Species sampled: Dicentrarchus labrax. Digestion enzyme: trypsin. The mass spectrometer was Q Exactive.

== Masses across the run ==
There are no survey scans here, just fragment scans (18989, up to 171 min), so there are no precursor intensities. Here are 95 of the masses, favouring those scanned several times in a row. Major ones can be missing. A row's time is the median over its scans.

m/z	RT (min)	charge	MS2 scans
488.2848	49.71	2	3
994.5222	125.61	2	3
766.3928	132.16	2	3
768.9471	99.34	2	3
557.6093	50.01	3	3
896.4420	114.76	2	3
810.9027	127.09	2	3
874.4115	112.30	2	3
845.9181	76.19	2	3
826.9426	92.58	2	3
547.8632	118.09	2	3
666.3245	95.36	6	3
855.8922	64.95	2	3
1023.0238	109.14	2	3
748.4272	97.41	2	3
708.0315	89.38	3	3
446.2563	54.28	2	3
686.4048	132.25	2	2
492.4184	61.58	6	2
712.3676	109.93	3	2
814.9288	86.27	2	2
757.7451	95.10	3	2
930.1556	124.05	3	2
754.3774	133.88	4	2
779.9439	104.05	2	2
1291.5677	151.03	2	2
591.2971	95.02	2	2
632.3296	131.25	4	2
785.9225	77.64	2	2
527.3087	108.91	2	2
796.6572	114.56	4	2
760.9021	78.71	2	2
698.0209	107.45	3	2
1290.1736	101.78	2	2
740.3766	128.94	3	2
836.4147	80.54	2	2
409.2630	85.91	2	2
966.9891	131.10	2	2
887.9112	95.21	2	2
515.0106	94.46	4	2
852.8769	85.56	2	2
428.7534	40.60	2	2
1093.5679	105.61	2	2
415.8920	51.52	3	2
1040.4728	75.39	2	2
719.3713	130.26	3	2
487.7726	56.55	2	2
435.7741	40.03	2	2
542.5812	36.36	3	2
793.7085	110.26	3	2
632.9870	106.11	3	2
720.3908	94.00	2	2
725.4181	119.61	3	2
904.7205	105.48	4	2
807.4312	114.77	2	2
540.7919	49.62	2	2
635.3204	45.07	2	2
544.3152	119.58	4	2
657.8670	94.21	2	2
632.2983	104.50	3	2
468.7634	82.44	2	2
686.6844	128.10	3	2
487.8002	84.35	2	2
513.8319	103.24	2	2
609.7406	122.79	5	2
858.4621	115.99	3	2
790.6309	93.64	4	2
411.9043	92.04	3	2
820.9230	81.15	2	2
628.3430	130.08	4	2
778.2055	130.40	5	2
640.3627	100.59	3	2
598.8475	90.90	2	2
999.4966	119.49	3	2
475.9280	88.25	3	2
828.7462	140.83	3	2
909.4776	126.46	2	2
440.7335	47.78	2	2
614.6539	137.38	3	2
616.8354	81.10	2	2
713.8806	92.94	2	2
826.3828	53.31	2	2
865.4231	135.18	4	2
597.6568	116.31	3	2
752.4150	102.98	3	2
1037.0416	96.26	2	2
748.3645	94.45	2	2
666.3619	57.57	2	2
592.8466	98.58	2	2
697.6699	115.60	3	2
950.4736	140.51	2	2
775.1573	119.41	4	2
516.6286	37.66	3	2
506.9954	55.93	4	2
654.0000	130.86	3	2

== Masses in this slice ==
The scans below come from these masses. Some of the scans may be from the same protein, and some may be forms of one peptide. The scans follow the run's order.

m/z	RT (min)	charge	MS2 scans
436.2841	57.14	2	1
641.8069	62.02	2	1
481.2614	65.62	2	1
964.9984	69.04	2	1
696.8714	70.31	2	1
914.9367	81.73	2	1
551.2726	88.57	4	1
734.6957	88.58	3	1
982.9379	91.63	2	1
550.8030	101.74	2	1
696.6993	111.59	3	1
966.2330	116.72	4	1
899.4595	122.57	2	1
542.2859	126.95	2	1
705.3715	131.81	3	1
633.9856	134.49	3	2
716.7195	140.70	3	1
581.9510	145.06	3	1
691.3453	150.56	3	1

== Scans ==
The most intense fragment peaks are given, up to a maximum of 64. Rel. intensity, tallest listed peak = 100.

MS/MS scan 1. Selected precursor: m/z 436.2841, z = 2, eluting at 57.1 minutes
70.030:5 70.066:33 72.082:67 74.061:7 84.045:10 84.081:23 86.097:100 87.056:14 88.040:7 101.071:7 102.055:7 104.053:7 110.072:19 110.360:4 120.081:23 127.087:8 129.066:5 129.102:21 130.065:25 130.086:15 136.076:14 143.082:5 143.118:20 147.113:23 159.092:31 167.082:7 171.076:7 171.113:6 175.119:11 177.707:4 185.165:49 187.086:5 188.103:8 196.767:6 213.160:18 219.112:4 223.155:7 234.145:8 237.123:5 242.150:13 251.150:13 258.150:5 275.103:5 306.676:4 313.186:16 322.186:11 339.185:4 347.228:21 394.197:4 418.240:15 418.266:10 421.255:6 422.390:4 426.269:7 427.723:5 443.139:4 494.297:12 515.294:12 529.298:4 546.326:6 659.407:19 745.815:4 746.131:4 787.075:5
Annotation: 72.082 (V immonium), 84.045 (Q-NH3 immonium), 84.081 (K-NH3 immonium), 86.097 (L/I immonium), 101.071 (Q immonium), 129.102 (y1-H2O), 130.086 (y1-NH3), 147.113 (y1), 185.165 (a2), 213.160 (b2), 234.145 (y2), 313.186 (LQA internal), 347.228 (y3), 418.266 (y4), 426.269 (LLQA internal), 529.298 (y5-NH3), 546.326 (y5), 659.407 (y6)
Sequence: VLLQALSK
Confidence: 99%

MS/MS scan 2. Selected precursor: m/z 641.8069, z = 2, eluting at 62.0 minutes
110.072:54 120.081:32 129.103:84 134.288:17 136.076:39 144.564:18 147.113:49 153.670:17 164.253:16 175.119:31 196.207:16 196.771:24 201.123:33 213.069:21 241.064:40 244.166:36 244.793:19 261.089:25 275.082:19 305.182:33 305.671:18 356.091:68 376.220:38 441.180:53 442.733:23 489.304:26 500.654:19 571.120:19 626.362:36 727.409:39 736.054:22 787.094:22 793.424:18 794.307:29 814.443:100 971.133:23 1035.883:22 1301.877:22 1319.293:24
Annotation: 110.072 (H immonium), 129.103 (y1-H2O), 147.113 (y1), 201.123 (IS internal), 213.069 (a2), 241.064 (b2), 305.182 (y3), 356.091 (b3), 376.220 (y4), 489.304 (y5), 626.362 (y6), 727.409 (y7), 794.307 (b7), 814.443 (y8)
Sequence: C(+39.99)PDISTHLAGTK
Confidence: 75%

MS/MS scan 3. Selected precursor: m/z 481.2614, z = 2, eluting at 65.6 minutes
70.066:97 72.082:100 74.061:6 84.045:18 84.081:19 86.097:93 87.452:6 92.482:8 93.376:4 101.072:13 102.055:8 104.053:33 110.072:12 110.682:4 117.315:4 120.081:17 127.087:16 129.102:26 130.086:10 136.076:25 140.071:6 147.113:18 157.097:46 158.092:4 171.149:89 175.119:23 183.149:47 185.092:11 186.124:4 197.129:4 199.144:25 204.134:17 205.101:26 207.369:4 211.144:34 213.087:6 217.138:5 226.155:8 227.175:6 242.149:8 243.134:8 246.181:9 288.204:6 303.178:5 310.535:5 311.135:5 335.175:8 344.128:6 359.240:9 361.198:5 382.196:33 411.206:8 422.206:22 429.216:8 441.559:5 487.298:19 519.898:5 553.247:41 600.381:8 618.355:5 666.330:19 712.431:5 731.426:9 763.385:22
Annotation: 70.066 (P immonium), 72.082 (V immonium), 84.081 (K-NH3 immonium), 86.097 (L/I immonium), 104.053 (M immonium), 129.102 (y1-H2O), 130.086 (y1-NH3), 147.113 (y1), 171.149 (a2), 183.149 (PL-CO internal), 186.124 (y2-H2O), 197.129 (VP internal), 199.144 (b2), 204.134 (y2), 211.144 (PL internal), 335.175 (y3), 382.196 (y7++), 422.206 (y4), 429.216 (PLMS internal), 553.247 (y5), 666.330 (y6), 763.385 (y7)
Sequence: VVPLMSMGK
Confidence: 90%

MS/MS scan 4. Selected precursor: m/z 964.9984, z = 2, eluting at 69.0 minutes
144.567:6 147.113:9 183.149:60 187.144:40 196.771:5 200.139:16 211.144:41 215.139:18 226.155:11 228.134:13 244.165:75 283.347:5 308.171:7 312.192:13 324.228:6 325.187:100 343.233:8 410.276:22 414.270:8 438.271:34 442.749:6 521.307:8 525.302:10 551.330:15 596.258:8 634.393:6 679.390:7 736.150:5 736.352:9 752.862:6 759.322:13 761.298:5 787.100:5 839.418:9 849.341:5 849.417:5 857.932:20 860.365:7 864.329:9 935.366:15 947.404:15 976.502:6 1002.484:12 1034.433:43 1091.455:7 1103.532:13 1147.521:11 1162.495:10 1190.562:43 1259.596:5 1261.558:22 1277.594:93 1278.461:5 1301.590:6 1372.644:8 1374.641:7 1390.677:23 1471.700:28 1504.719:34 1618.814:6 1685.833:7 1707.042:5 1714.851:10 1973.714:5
Annotation: 147.113 (y1), 183.149 (LP-CO internal), 187.144 (a2), 200.139 (IN-CO internal), 211.144 (LP internal), 215.139 (b2), 226.155 (y2-H2O), 228.134 (IN internal), 244.165 (y2), 308.171 (HAV internal), 312.192 (b3), 324.228 (LPI internal), 325.187 (PIN internal), 343.233 (y3), 414.270 (y4), 438.271 (LPIN internal), 521.307 (b5-H2O), 525.302 (PINIS internal), 551.330 (y5), 634.393 (b6-H2O), 679.390 (y7), 752.862 (y14++), 839.418 (y8), 849.417 (y16-NH3++), 857.932 (y16++), 1002.484 (y9), 1103.532 (y10), 1190.562 (y11), 1277.594 (y12), 1390.677 (y13), 1504.719 (y14), 1685.833 (b16), 1714.851 (y16)
Sequence: TLPINISSTYC(+57.02)GAHAVPK
Confidence: 99%

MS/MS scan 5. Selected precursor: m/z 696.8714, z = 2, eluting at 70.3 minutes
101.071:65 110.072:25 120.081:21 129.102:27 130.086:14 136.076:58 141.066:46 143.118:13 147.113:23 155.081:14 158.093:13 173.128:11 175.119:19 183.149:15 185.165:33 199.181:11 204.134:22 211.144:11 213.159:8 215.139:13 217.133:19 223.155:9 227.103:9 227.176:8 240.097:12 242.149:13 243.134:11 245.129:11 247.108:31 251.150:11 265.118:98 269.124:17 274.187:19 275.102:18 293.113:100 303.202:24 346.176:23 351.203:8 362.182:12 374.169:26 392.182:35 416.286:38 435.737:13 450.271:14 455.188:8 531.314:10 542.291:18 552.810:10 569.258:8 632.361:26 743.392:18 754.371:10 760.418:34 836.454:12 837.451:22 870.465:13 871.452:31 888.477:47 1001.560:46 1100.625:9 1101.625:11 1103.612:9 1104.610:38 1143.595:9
Annotation: 101.071 (Q immonium), 129.102 (y1-H2O), 130.086 (y1-NH3), 136.076 (Y immonium), 147.113 (y1), 185.165 (VI-CO internal), 213.159 (VI internal), 242.149 (IQ internal), 265.118 (a2), 275.102 (b2-H2O), 293.113 (b2), 303.202 (y3), 374.169 (b3-H2O), 392.182 (b3), 416.286 (y4), 435.737 (y8-H2O++), 531.314 (y5), 632.361 (y6), 743.392 (y7-NH3), 760.418 (y7), 870.465 (y8-H2O), 871.452 (y8-NH3), 888.477 (y8), 1001.560 (y9), 1100.625 (y10), 1101.625 (y10 13C)
Sequence: EYVIQQTDLGVK
Confidence: 99%

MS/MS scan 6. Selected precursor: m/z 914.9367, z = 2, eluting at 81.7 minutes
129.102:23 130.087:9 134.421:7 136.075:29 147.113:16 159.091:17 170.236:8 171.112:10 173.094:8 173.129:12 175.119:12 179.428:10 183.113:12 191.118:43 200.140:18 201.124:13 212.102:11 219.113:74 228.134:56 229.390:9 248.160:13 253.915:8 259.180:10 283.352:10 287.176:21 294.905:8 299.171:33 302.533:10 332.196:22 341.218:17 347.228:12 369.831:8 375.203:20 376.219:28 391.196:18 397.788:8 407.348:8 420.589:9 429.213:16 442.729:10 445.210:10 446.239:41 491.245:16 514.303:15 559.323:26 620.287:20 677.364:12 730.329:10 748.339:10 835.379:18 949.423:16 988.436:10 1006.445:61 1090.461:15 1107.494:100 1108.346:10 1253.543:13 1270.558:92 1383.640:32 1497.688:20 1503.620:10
Annotation: 129.102 (y1-H2O), 130.087 (y1-NH3), 136.075 (Y immonium), 147.113 (y1), 173.094 (AT internal), 191.118 (a2), 200.140 (IN-CO internal), 219.113 (b2), 228.134 (IN internal), 248.160 (y2), 332.196 (b3), 341.218 (INL internal), 375.203 (FIN internal), 376.219 (y4), 391.196 (NLY internal), 429.213 (b4-NH3), 446.239 (b4), 491.245 (y5), 559.323 (b5), 620.287 (y6), 835.379 (y8), 949.423 (y9), 988.436 (y10-H2O), 1006.445 (y10), 1090.461 (y11-NH3), 1107.494 (y11), 1270.558 (y12), 1383.640 (y13), 1497.688 (y14)
Sequence: AFINLYTGNSQEDGATK
Confidence: 99%

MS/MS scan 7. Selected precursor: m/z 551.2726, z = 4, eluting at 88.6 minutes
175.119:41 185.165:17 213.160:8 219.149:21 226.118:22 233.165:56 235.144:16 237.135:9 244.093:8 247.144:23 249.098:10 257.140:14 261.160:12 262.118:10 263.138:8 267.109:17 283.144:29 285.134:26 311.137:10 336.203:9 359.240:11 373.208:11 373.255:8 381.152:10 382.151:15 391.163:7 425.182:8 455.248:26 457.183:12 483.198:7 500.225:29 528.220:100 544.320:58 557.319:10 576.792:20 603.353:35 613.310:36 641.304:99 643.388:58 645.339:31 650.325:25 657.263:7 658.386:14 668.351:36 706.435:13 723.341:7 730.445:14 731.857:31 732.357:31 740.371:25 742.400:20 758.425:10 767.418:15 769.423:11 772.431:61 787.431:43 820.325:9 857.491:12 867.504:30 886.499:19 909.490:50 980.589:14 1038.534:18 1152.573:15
Annotation: 175.119 (y1), 185.165 (LV-CO internal), 213.160 (LV internal), 235.144 (VY-CO internal), 244.093 (NE internal), 249.098 (EH-H2O internal), 257.140 (a2), 262.118 (FN internal), 263.138 (VY internal), 267.109 (EH internal), 283.144 (YF-CO internal), 285.134 (b2), 311.137 (YF internal), 359.240 (y3), 381.152 (NEH internal), 382.151 (b3-H2O), 391.163 (FNE internal), 425.182 (YFN internal), 455.248 (y8++), 457.183 (b4), 500.225 (a5), 528.220 (b5), 544.320 (y5), 576.792 (y10++), 613.310 (a6), 641.304 (b6), 643.388 (y6), 650.325 (y11++), 723.341 (y12-NH3++), 731.857 (y12++), 732.357 (y12++ 13C), 740.371 (b7), 772.431 (y7), 909.490 (y8), 1038.534 (y9), 1152.573 (y10)
Sequence: HFDGALVYFNEHEVGQAIR
Confidence: 99%

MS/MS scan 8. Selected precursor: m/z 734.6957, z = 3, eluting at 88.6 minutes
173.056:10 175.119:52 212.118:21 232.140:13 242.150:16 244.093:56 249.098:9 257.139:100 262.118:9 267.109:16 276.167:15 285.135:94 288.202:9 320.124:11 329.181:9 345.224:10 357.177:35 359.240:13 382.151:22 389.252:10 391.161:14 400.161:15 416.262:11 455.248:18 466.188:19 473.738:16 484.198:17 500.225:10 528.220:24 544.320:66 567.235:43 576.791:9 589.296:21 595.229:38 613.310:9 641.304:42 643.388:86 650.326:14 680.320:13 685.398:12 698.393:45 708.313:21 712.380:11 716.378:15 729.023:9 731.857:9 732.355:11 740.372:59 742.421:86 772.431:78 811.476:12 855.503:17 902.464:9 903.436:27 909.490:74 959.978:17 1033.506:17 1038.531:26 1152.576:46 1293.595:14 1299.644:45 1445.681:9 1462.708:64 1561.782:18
Same neutral mass as scan 7, in a different charge state and at about the same time. The peaks in common include scan 7's y7, y8, y8++, y9, y10, y10++, y11++ and y12++.
Annotation: 173.056 (DG internal), 175.119 (y1), 242.150 (GAL internal), 244.093 (NE internal), 249.098 (EH-H2O internal), 257.139 (a2), 262.118 (FN internal), 267.109 (EH internal), 285.135 (b2), 288.202 (y2), 320.124 (FDG internal), 357.177 (DGAL internal), 359.240 (y3), 382.151 (b3-H2O), 391.161 (FNE internal), 400.161 (b3), 455.248 (y8++), 500.225 (a5), 528.220 (b5), 544.320 (y5), 576.791 (y10++), 613.310 (a6), 641.304 (b6), 643.388 (y6), 650.326 (y11++), 712.380 (a7), 729.023 (parent-NH3+++), 731.857 (y12++), 732.355 (y12++ 13C), 740.372 (b7), 772.431 (y7), 903.436 (b8), 909.490 (y8), 1038.531 (y9), 1152.576 (y10), 1293.595 (b11), 1299.644 (y11), 1445.681 (y12-NH3), 1462.708 (y12), 1561.782 (y13)
Sequence: HFDGALVYFNEHEVGQAIR
Confidence: 99%

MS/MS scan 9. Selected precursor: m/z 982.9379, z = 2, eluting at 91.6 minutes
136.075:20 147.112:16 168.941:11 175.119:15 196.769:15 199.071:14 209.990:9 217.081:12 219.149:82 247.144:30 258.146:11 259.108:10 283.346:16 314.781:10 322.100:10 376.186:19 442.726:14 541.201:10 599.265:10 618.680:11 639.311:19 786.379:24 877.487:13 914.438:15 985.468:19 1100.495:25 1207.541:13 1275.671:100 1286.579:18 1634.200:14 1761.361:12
Annotation: 136.075 (Y immonium), 147.112 (y1), 199.071 (ES-H2O internal), 217.081 (ES internal), 219.149 (a2), 247.144 (b2), 258.146 (y2-NH3), 376.186 (b3), 639.311 (y5), 786.379 (y6), 914.438 (y7), 985.468 (y8), 1100.495 (y9), 1286.579 (y10)
Sequence: FVESSEWDAQFSNYQK
Confidence: 99%

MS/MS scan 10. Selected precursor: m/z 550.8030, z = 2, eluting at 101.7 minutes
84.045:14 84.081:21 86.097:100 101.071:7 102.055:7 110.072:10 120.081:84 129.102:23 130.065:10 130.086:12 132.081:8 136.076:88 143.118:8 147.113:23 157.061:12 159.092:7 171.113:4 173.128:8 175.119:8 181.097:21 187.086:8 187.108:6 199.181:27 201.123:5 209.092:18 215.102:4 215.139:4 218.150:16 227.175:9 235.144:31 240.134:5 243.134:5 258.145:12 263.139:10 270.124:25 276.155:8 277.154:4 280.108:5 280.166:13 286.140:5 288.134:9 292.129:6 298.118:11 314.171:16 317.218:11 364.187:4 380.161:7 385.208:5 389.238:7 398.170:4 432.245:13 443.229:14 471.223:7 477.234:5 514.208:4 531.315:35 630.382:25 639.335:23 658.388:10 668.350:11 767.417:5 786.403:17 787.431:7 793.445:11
Annotation: 84.045 (a1), 84.081 (K-NH3 immonium), 101.071 (Q immonium), 129.102 (y1-H2O), 130.086 (y1-NH3), 136.076 (Y immonium), 147.113 (y1), 181.097 (a2), 201.123 (y2-NH3), 209.092 (b2), 218.150 (y2), 280.166 (a3), 286.140 (DVA internal), 314.171 (VVD internal), 317.218 (y3), 385.208 (VDVA internal), 432.245 (y4), 443.229 (a4), 471.223 (b4), 477.234 (YVVD internal), 531.315 (y5), 630.382 (y6), 793.445 (y7)
Sequence: (-17.03)-QPVYVVDVAK
Confidence: 99%

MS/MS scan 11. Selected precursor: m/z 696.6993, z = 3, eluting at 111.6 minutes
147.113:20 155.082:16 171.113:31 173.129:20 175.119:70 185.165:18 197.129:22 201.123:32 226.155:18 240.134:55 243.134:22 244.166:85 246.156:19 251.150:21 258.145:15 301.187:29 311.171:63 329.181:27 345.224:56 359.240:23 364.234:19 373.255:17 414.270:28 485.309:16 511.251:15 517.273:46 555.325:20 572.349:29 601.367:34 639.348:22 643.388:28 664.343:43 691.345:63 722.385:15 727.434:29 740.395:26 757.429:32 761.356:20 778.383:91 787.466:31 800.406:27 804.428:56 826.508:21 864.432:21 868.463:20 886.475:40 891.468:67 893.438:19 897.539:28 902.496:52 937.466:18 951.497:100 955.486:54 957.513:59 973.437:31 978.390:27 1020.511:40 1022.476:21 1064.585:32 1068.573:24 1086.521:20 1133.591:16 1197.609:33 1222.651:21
Annotation: no assignments
Sequence: none found

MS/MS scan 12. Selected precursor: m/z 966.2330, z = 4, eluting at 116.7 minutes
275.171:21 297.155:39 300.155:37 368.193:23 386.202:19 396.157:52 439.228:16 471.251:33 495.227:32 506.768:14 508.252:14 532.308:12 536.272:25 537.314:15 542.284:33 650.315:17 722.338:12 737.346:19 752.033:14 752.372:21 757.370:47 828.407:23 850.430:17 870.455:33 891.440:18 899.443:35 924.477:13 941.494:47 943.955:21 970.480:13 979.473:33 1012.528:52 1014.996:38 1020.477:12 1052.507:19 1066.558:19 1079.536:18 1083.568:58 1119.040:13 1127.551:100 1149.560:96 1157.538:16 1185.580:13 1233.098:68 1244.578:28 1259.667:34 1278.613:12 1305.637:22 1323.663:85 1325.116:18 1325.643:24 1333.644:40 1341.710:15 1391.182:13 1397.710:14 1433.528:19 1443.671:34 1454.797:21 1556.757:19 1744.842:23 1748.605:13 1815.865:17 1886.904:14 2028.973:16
Annotation: 275.171 (y2), 297.155 (PQA internal), 300.155 (b3), 368.193 (PQAA internal), 386.202 (y3-H2O), 439.228 (PQAAA internal), 508.252 (PNPQA internal), 532.308 (y4), 542.284 (b5), 722.338 (y12++), 752.033 (y21+++), 752.372 (y21+++ 13C), 757.370 (b7), 870.455 (b8), 891.440 (y7), 899.443 (y16-H2O++), 924.477 (b9-NH3), 941.494 (b9), 943.955 (y17++), 970.480 (y18-H2O++), 979.473 (y18++), 1012.528 (b10), 1014.996 (y19++), 1020.477 (y8), 1083.568 (b11), 1119.040 (y21-NH3++), 1127.551 (y21++), 1157.538 (y9), 1233.098 (y23++), 1244.578 (y10), 1325.116 (y26-NH3++), 1333.644 (y26++), 1397.710 (b15), 1443.671 (y12), 1556.757 (y13), 1744.842 (y15), 1815.865 (y16), 1886.904 (y17), 2028.973 (y19)
Sequence: IADLESQLAAALGGSPNPQAAAASTLAQSHEETEKEQK
Confidence: 99%

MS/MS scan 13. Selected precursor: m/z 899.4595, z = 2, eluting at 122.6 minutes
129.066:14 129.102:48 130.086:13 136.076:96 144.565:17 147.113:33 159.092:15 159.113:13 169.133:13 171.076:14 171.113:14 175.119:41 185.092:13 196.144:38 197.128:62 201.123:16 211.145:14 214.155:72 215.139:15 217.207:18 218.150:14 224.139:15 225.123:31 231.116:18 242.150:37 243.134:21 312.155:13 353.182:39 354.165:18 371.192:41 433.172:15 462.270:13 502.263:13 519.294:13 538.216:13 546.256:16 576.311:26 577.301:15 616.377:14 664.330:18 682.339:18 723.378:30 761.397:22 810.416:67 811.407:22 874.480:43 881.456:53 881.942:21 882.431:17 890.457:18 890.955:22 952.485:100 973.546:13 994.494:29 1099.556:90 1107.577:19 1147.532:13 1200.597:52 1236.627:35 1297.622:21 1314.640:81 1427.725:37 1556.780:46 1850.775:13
Annotation: 171.113 (GL internal), 175.119 (y1), 201.123 (LS internal), 214.155 (a2), 215.139 (IE-CO internal), 224.139 (b2-H2O), 225.123 (b2-NH3), 242.150 (b2), 243.134 (IE internal), 353.182 (b3-H2O), 354.165 (b3-NH3), 371.192 (b3), 462.270 (y4), 502.263 (y5-NH3), 519.294 (y5), 576.311 (y6), 682.339 (b6-NH3), 723.378 (y7), 810.416 (y8), 881.456 (y9), 890.457 (parent-H2O++), 890.955 (parent-NH3++), 952.485 (y10), 1099.556 (y11), 1200.597 (y12), 1297.622 (y13-NH3), 1314.640 (y13), 1427.725 (y14), 1556.780 (y15)
Sequence: QIEINTFAASFGGLSSR
Confidence: 99%

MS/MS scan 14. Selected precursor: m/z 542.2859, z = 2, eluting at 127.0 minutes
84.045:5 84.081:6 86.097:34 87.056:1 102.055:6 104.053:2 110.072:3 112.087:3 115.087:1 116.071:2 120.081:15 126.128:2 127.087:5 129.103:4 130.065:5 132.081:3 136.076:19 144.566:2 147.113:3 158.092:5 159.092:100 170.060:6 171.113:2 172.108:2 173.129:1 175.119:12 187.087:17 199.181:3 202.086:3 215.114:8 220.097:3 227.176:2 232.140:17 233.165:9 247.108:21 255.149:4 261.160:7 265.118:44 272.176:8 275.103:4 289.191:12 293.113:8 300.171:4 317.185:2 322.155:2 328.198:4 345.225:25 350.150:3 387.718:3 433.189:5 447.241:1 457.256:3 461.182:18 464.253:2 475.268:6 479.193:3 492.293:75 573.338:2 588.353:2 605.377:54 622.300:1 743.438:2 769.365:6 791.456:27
Annotation: 84.045 (E-H2O immonium), 86.097 (L/I immonium), 102.055 (a1), 112.087 (R-NH3 immonium), 120.081 (F immonium), 136.076 (Y immonium), 158.092 (y1-NH3), 159.092 (W immonium), 171.113 (LG internal), 175.119 (y1), 215.114 (y2-NH3), 232.140 (y2), 233.165 (LF-CO internal), 261.160 (LF internal), 265.118 (a2), 272.176 (WL-CO internal), 275.103 (b2-H2O), 293.113 (b2), 300.171 (WL internal), 322.155 (YW-CO internal), 328.198 (y3-NH3), 345.225 (y3), 350.150 (YW internal), 387.718 (y6-NH3++), 447.241 (WLF internal), 461.182 (b3-H2O), 475.268 (y4-NH3), 479.193 (b3), 492.293 (y4), 588.353 (y5-NH3), 605.377 (y5), 791.456 (y6)
Sequence: EYWLFLGR
Confidence: 99%

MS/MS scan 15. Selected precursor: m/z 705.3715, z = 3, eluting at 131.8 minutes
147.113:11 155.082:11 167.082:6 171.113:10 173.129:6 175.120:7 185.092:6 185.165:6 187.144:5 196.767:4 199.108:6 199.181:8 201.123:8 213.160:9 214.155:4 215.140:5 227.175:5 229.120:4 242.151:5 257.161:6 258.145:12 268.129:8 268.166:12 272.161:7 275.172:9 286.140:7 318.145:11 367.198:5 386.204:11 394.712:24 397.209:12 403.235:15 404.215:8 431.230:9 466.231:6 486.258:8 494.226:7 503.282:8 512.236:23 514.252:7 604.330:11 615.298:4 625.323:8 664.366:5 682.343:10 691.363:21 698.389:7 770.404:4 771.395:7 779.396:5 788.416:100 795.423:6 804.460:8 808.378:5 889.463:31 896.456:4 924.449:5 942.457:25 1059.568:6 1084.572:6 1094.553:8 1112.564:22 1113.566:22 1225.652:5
Annotation: 147.113 (y1), 155.082 (PG internal), 167.082 (PS-H2O internal), 171.113 (GL internal), 173.129 (TV-CO internal), 185.092 (PS internal), 187.144 (IT-CO internal), 199.108 (TP internal), 201.123 (TV internal), 215.140 (IT internal), 229.120 (DL internal), 257.161 (y2-H2O), 258.145 (y2-NH3), 268.166 (PGL internal), 272.161 (GIT internal), 275.172 (y2), 286.140 (DLG internal), 318.145 (b3), 386.204 (y3-H2O), 394.712 (y7++), 397.209 (PGLE internal), 403.235 (a4), 404.215 (y3), 431.230 (b4), 486.258 (y4-NH3), 503.282 (y4), 512.236 (PGLED internal), 514.252 (PSTVE internal), 604.330 (y5), 625.323 (PGLEDL internal), 691.363 (y6), 698.389 (b7), 770.404 (y7-H2O), 771.395 (y7-NH3), 788.416 (y7), 889.463 (y8), 924.449 (b9-H2O), 942.457 (b9), 1059.568 (y10), 1084.572 (a11), 1094.553 (b11-H2O), 1112.564 (b11), 1113.566 (b11 13C), 1225.652 (b12)
Sequence: YPGLPGLEDLGITPSTVEQK
Confidence: 99%

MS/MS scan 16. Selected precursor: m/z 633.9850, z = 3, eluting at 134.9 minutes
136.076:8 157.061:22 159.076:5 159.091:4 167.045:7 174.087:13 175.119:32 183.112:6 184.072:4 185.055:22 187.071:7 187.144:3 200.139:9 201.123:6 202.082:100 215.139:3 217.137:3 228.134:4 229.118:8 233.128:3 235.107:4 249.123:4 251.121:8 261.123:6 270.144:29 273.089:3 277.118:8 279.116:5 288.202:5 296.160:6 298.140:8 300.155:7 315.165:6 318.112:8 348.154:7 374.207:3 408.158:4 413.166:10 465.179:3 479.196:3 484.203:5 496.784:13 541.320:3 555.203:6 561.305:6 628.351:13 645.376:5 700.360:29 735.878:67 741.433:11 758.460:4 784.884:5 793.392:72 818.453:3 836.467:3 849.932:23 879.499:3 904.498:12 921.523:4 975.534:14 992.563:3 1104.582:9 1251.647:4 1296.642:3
Annotation: 136.076 (Y immonium), 174.087 (a2), 175.119 (y1), 184.072 (b2-H2O), 185.055 (b2-NH3), 200.139 (NI-CO internal), 201.123 (ID-CO internal), 202.082 (b2), 228.134 (NI internal), 229.118 (ID internal), 235.107 (AY internal), 249.123 (FE-CO internal), 251.121 (MF-CO internal), 277.118 (FE internal), 279.116 (MF internal), 298.140 (b3-NH3), 315.165 (b3), 348.154 (FEA internal), 408.158 (MFE internal), 413.166 (b4-NH3), 479.196 (MFEA internal), 541.320 (y4-NH3), 735.878 (y12++), 784.884 (y13-NH3++), 793.392 (y13++), 849.932 (y14++)
Sequence: SNIDSMFEAYIANLRR
Confidence: 90%

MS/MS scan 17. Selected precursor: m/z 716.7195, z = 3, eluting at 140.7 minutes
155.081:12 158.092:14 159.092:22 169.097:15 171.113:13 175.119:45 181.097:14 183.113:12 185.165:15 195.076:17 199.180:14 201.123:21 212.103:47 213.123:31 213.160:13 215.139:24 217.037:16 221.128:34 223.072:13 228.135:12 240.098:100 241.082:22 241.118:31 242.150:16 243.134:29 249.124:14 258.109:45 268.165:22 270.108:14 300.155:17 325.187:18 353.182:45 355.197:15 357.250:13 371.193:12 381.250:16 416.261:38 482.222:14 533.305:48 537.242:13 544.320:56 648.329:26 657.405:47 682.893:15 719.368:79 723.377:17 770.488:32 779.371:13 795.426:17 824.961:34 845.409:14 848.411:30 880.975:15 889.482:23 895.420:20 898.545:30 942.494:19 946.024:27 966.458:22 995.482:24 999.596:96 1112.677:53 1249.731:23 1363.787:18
Annotation: 158.092 (y1-NH3), 175.119 (y1), 215.139 (LT internal), 240.098 (b2-H2O), 241.082 (b2-NH3), 242.150 (QL internal), 243.134 (LE internal), 258.109 (b2), 300.155 (LEG internal), 353.182 (b3-H2O), 371.193 (b3), 416.261 (y4), 482.222 (b4-H2O), 544.320 (y5), 657.405 (y6), 770.488 (y7), 824.961 (y15++), 880.975 (y16-NH3++), 889.482 (y16++), 898.545 (y8), 946.024 (y17++), 999.596 (y9), 1112.677 (y10), 1249.731 (y11), 1363.787 (y12)
Sequence: EQLEGEVNHLTQLLQGALR
Confidence: 99%

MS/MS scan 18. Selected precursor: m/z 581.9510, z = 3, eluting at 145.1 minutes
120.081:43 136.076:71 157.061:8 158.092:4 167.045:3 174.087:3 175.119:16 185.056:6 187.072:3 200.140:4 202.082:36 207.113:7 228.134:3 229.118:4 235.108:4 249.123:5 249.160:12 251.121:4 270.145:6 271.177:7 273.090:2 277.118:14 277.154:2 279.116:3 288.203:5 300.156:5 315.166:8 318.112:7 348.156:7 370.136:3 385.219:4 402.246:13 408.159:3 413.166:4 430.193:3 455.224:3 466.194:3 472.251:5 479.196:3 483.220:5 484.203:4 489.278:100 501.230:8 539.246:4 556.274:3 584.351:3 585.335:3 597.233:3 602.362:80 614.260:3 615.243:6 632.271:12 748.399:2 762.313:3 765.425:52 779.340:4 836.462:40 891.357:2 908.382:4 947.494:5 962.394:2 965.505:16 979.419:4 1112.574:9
Compared with scan 16, this peptide measures about 156.10 Da lighter. Shared peaks include that scan's b2, b3 and y1.
Annotation: 120.081 (F immonium), 136.076 (Y immonium), 158.092 (y1-NH3), 174.087 (a2), 175.119 (y1), 185.056 (b2-NH3), 202.082 (b2), 271.177 (y2-NH3), 288.203 (y2), 315.166 (b3), 348.156 (FEA internal), 385.219 (y3-NH3), 402.246 (y3), 408.159 (MFE internal), 413.166 (b4-NH3), 430.193 (b4), 479.196 (MFEA internal)
Sequence: SNIDSMFEAYIANLR
Confidence: 90%

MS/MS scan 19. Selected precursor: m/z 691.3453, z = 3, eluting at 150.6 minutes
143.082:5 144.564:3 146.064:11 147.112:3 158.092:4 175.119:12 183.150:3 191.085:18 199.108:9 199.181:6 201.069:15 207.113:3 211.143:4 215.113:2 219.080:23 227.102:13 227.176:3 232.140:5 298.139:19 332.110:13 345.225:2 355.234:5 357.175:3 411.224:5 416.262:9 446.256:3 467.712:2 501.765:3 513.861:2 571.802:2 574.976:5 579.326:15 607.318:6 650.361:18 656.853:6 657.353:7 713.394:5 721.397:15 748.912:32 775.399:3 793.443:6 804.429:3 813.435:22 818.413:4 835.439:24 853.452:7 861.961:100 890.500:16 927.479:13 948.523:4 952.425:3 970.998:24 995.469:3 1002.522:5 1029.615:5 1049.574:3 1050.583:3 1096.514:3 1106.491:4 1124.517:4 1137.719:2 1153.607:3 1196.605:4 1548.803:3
Annotation: no assignments
Sequence: unidentified

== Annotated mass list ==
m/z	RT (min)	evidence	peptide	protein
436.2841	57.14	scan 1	VLLQALSK	fnta
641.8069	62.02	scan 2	C(+39.99)PDISTHLAGTK (uncertain)	gss, if the peptide is right
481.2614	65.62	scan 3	VVPLMSMGK	ndufa9a
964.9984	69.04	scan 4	TLPINISSTYC(+57.02)GAHAVPK	amdhd1
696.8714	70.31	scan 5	EYVIQQTDLGVK	cpvl
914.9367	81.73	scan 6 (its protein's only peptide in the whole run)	AFINLYTGNSQEDGATK	ero1b (rests on one peptide)
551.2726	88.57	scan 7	HFDGALVYFNEHEVGQAIR	NADP-dependent oxidoreductase domain-containing protein (A0A8C4NWF5)
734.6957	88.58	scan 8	HFDGALVYFNEHEVGQAIR	NADP-dependent oxidoreductase domain-containing protein (A0A8C4NWF5)
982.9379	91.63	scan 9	FVESSEWDAQFSNYQK	man2a1
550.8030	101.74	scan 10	(-17.03)-QPVYVVDVAK	ndufa9a
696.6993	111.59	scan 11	unassigned	-
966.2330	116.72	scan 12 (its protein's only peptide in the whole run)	IADLESQLAAALGGSPNPQAAAASTLAQSHEETEKEQK	ppp1r21 (rests on one peptide)
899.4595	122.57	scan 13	QIEINTFAASFGGLSSR	gss
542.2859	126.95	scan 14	EYWLFLGR	fnta
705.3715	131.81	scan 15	YPGLPGLEDLGITPSTVEQK	ndufa9a
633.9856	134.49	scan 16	SNIDSMFEAYIANLRR	Type II keratin E3 (E6ZFH2)
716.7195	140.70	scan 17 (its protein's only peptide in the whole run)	EQLEGEVNHLTQLLQGALR	rai14 (rests on one peptide)
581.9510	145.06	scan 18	SNIDSMFEAYIANLR	Type II keratin E3 (E6ZFH2)
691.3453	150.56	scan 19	unassigned	-

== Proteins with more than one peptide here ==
- Scans 1 and 14: 2 peptides of Protein farnesyltransferase/geranylgeranyltransferase type-1 subunit alpha (fnta, A0A8C4GJV0). These scans cover residues 115-122 and 337-344 of its 373 residues.
- Scans 3, 10 and 15: 3 peptides of NADH dehydrogenase [ubiquinone] 1 alpha subcomplex subunit 9, mitochondrial (ndufa9a, A0A8C4H288). These scans cover residues 231-239, 244-253 and 335-354 of its 383 residues.
- Scans 16 and 18: 2 peptides of Type II keratin E3 (E3, E6ZFH2). These scans cover residues 141-156 of its 480 residues.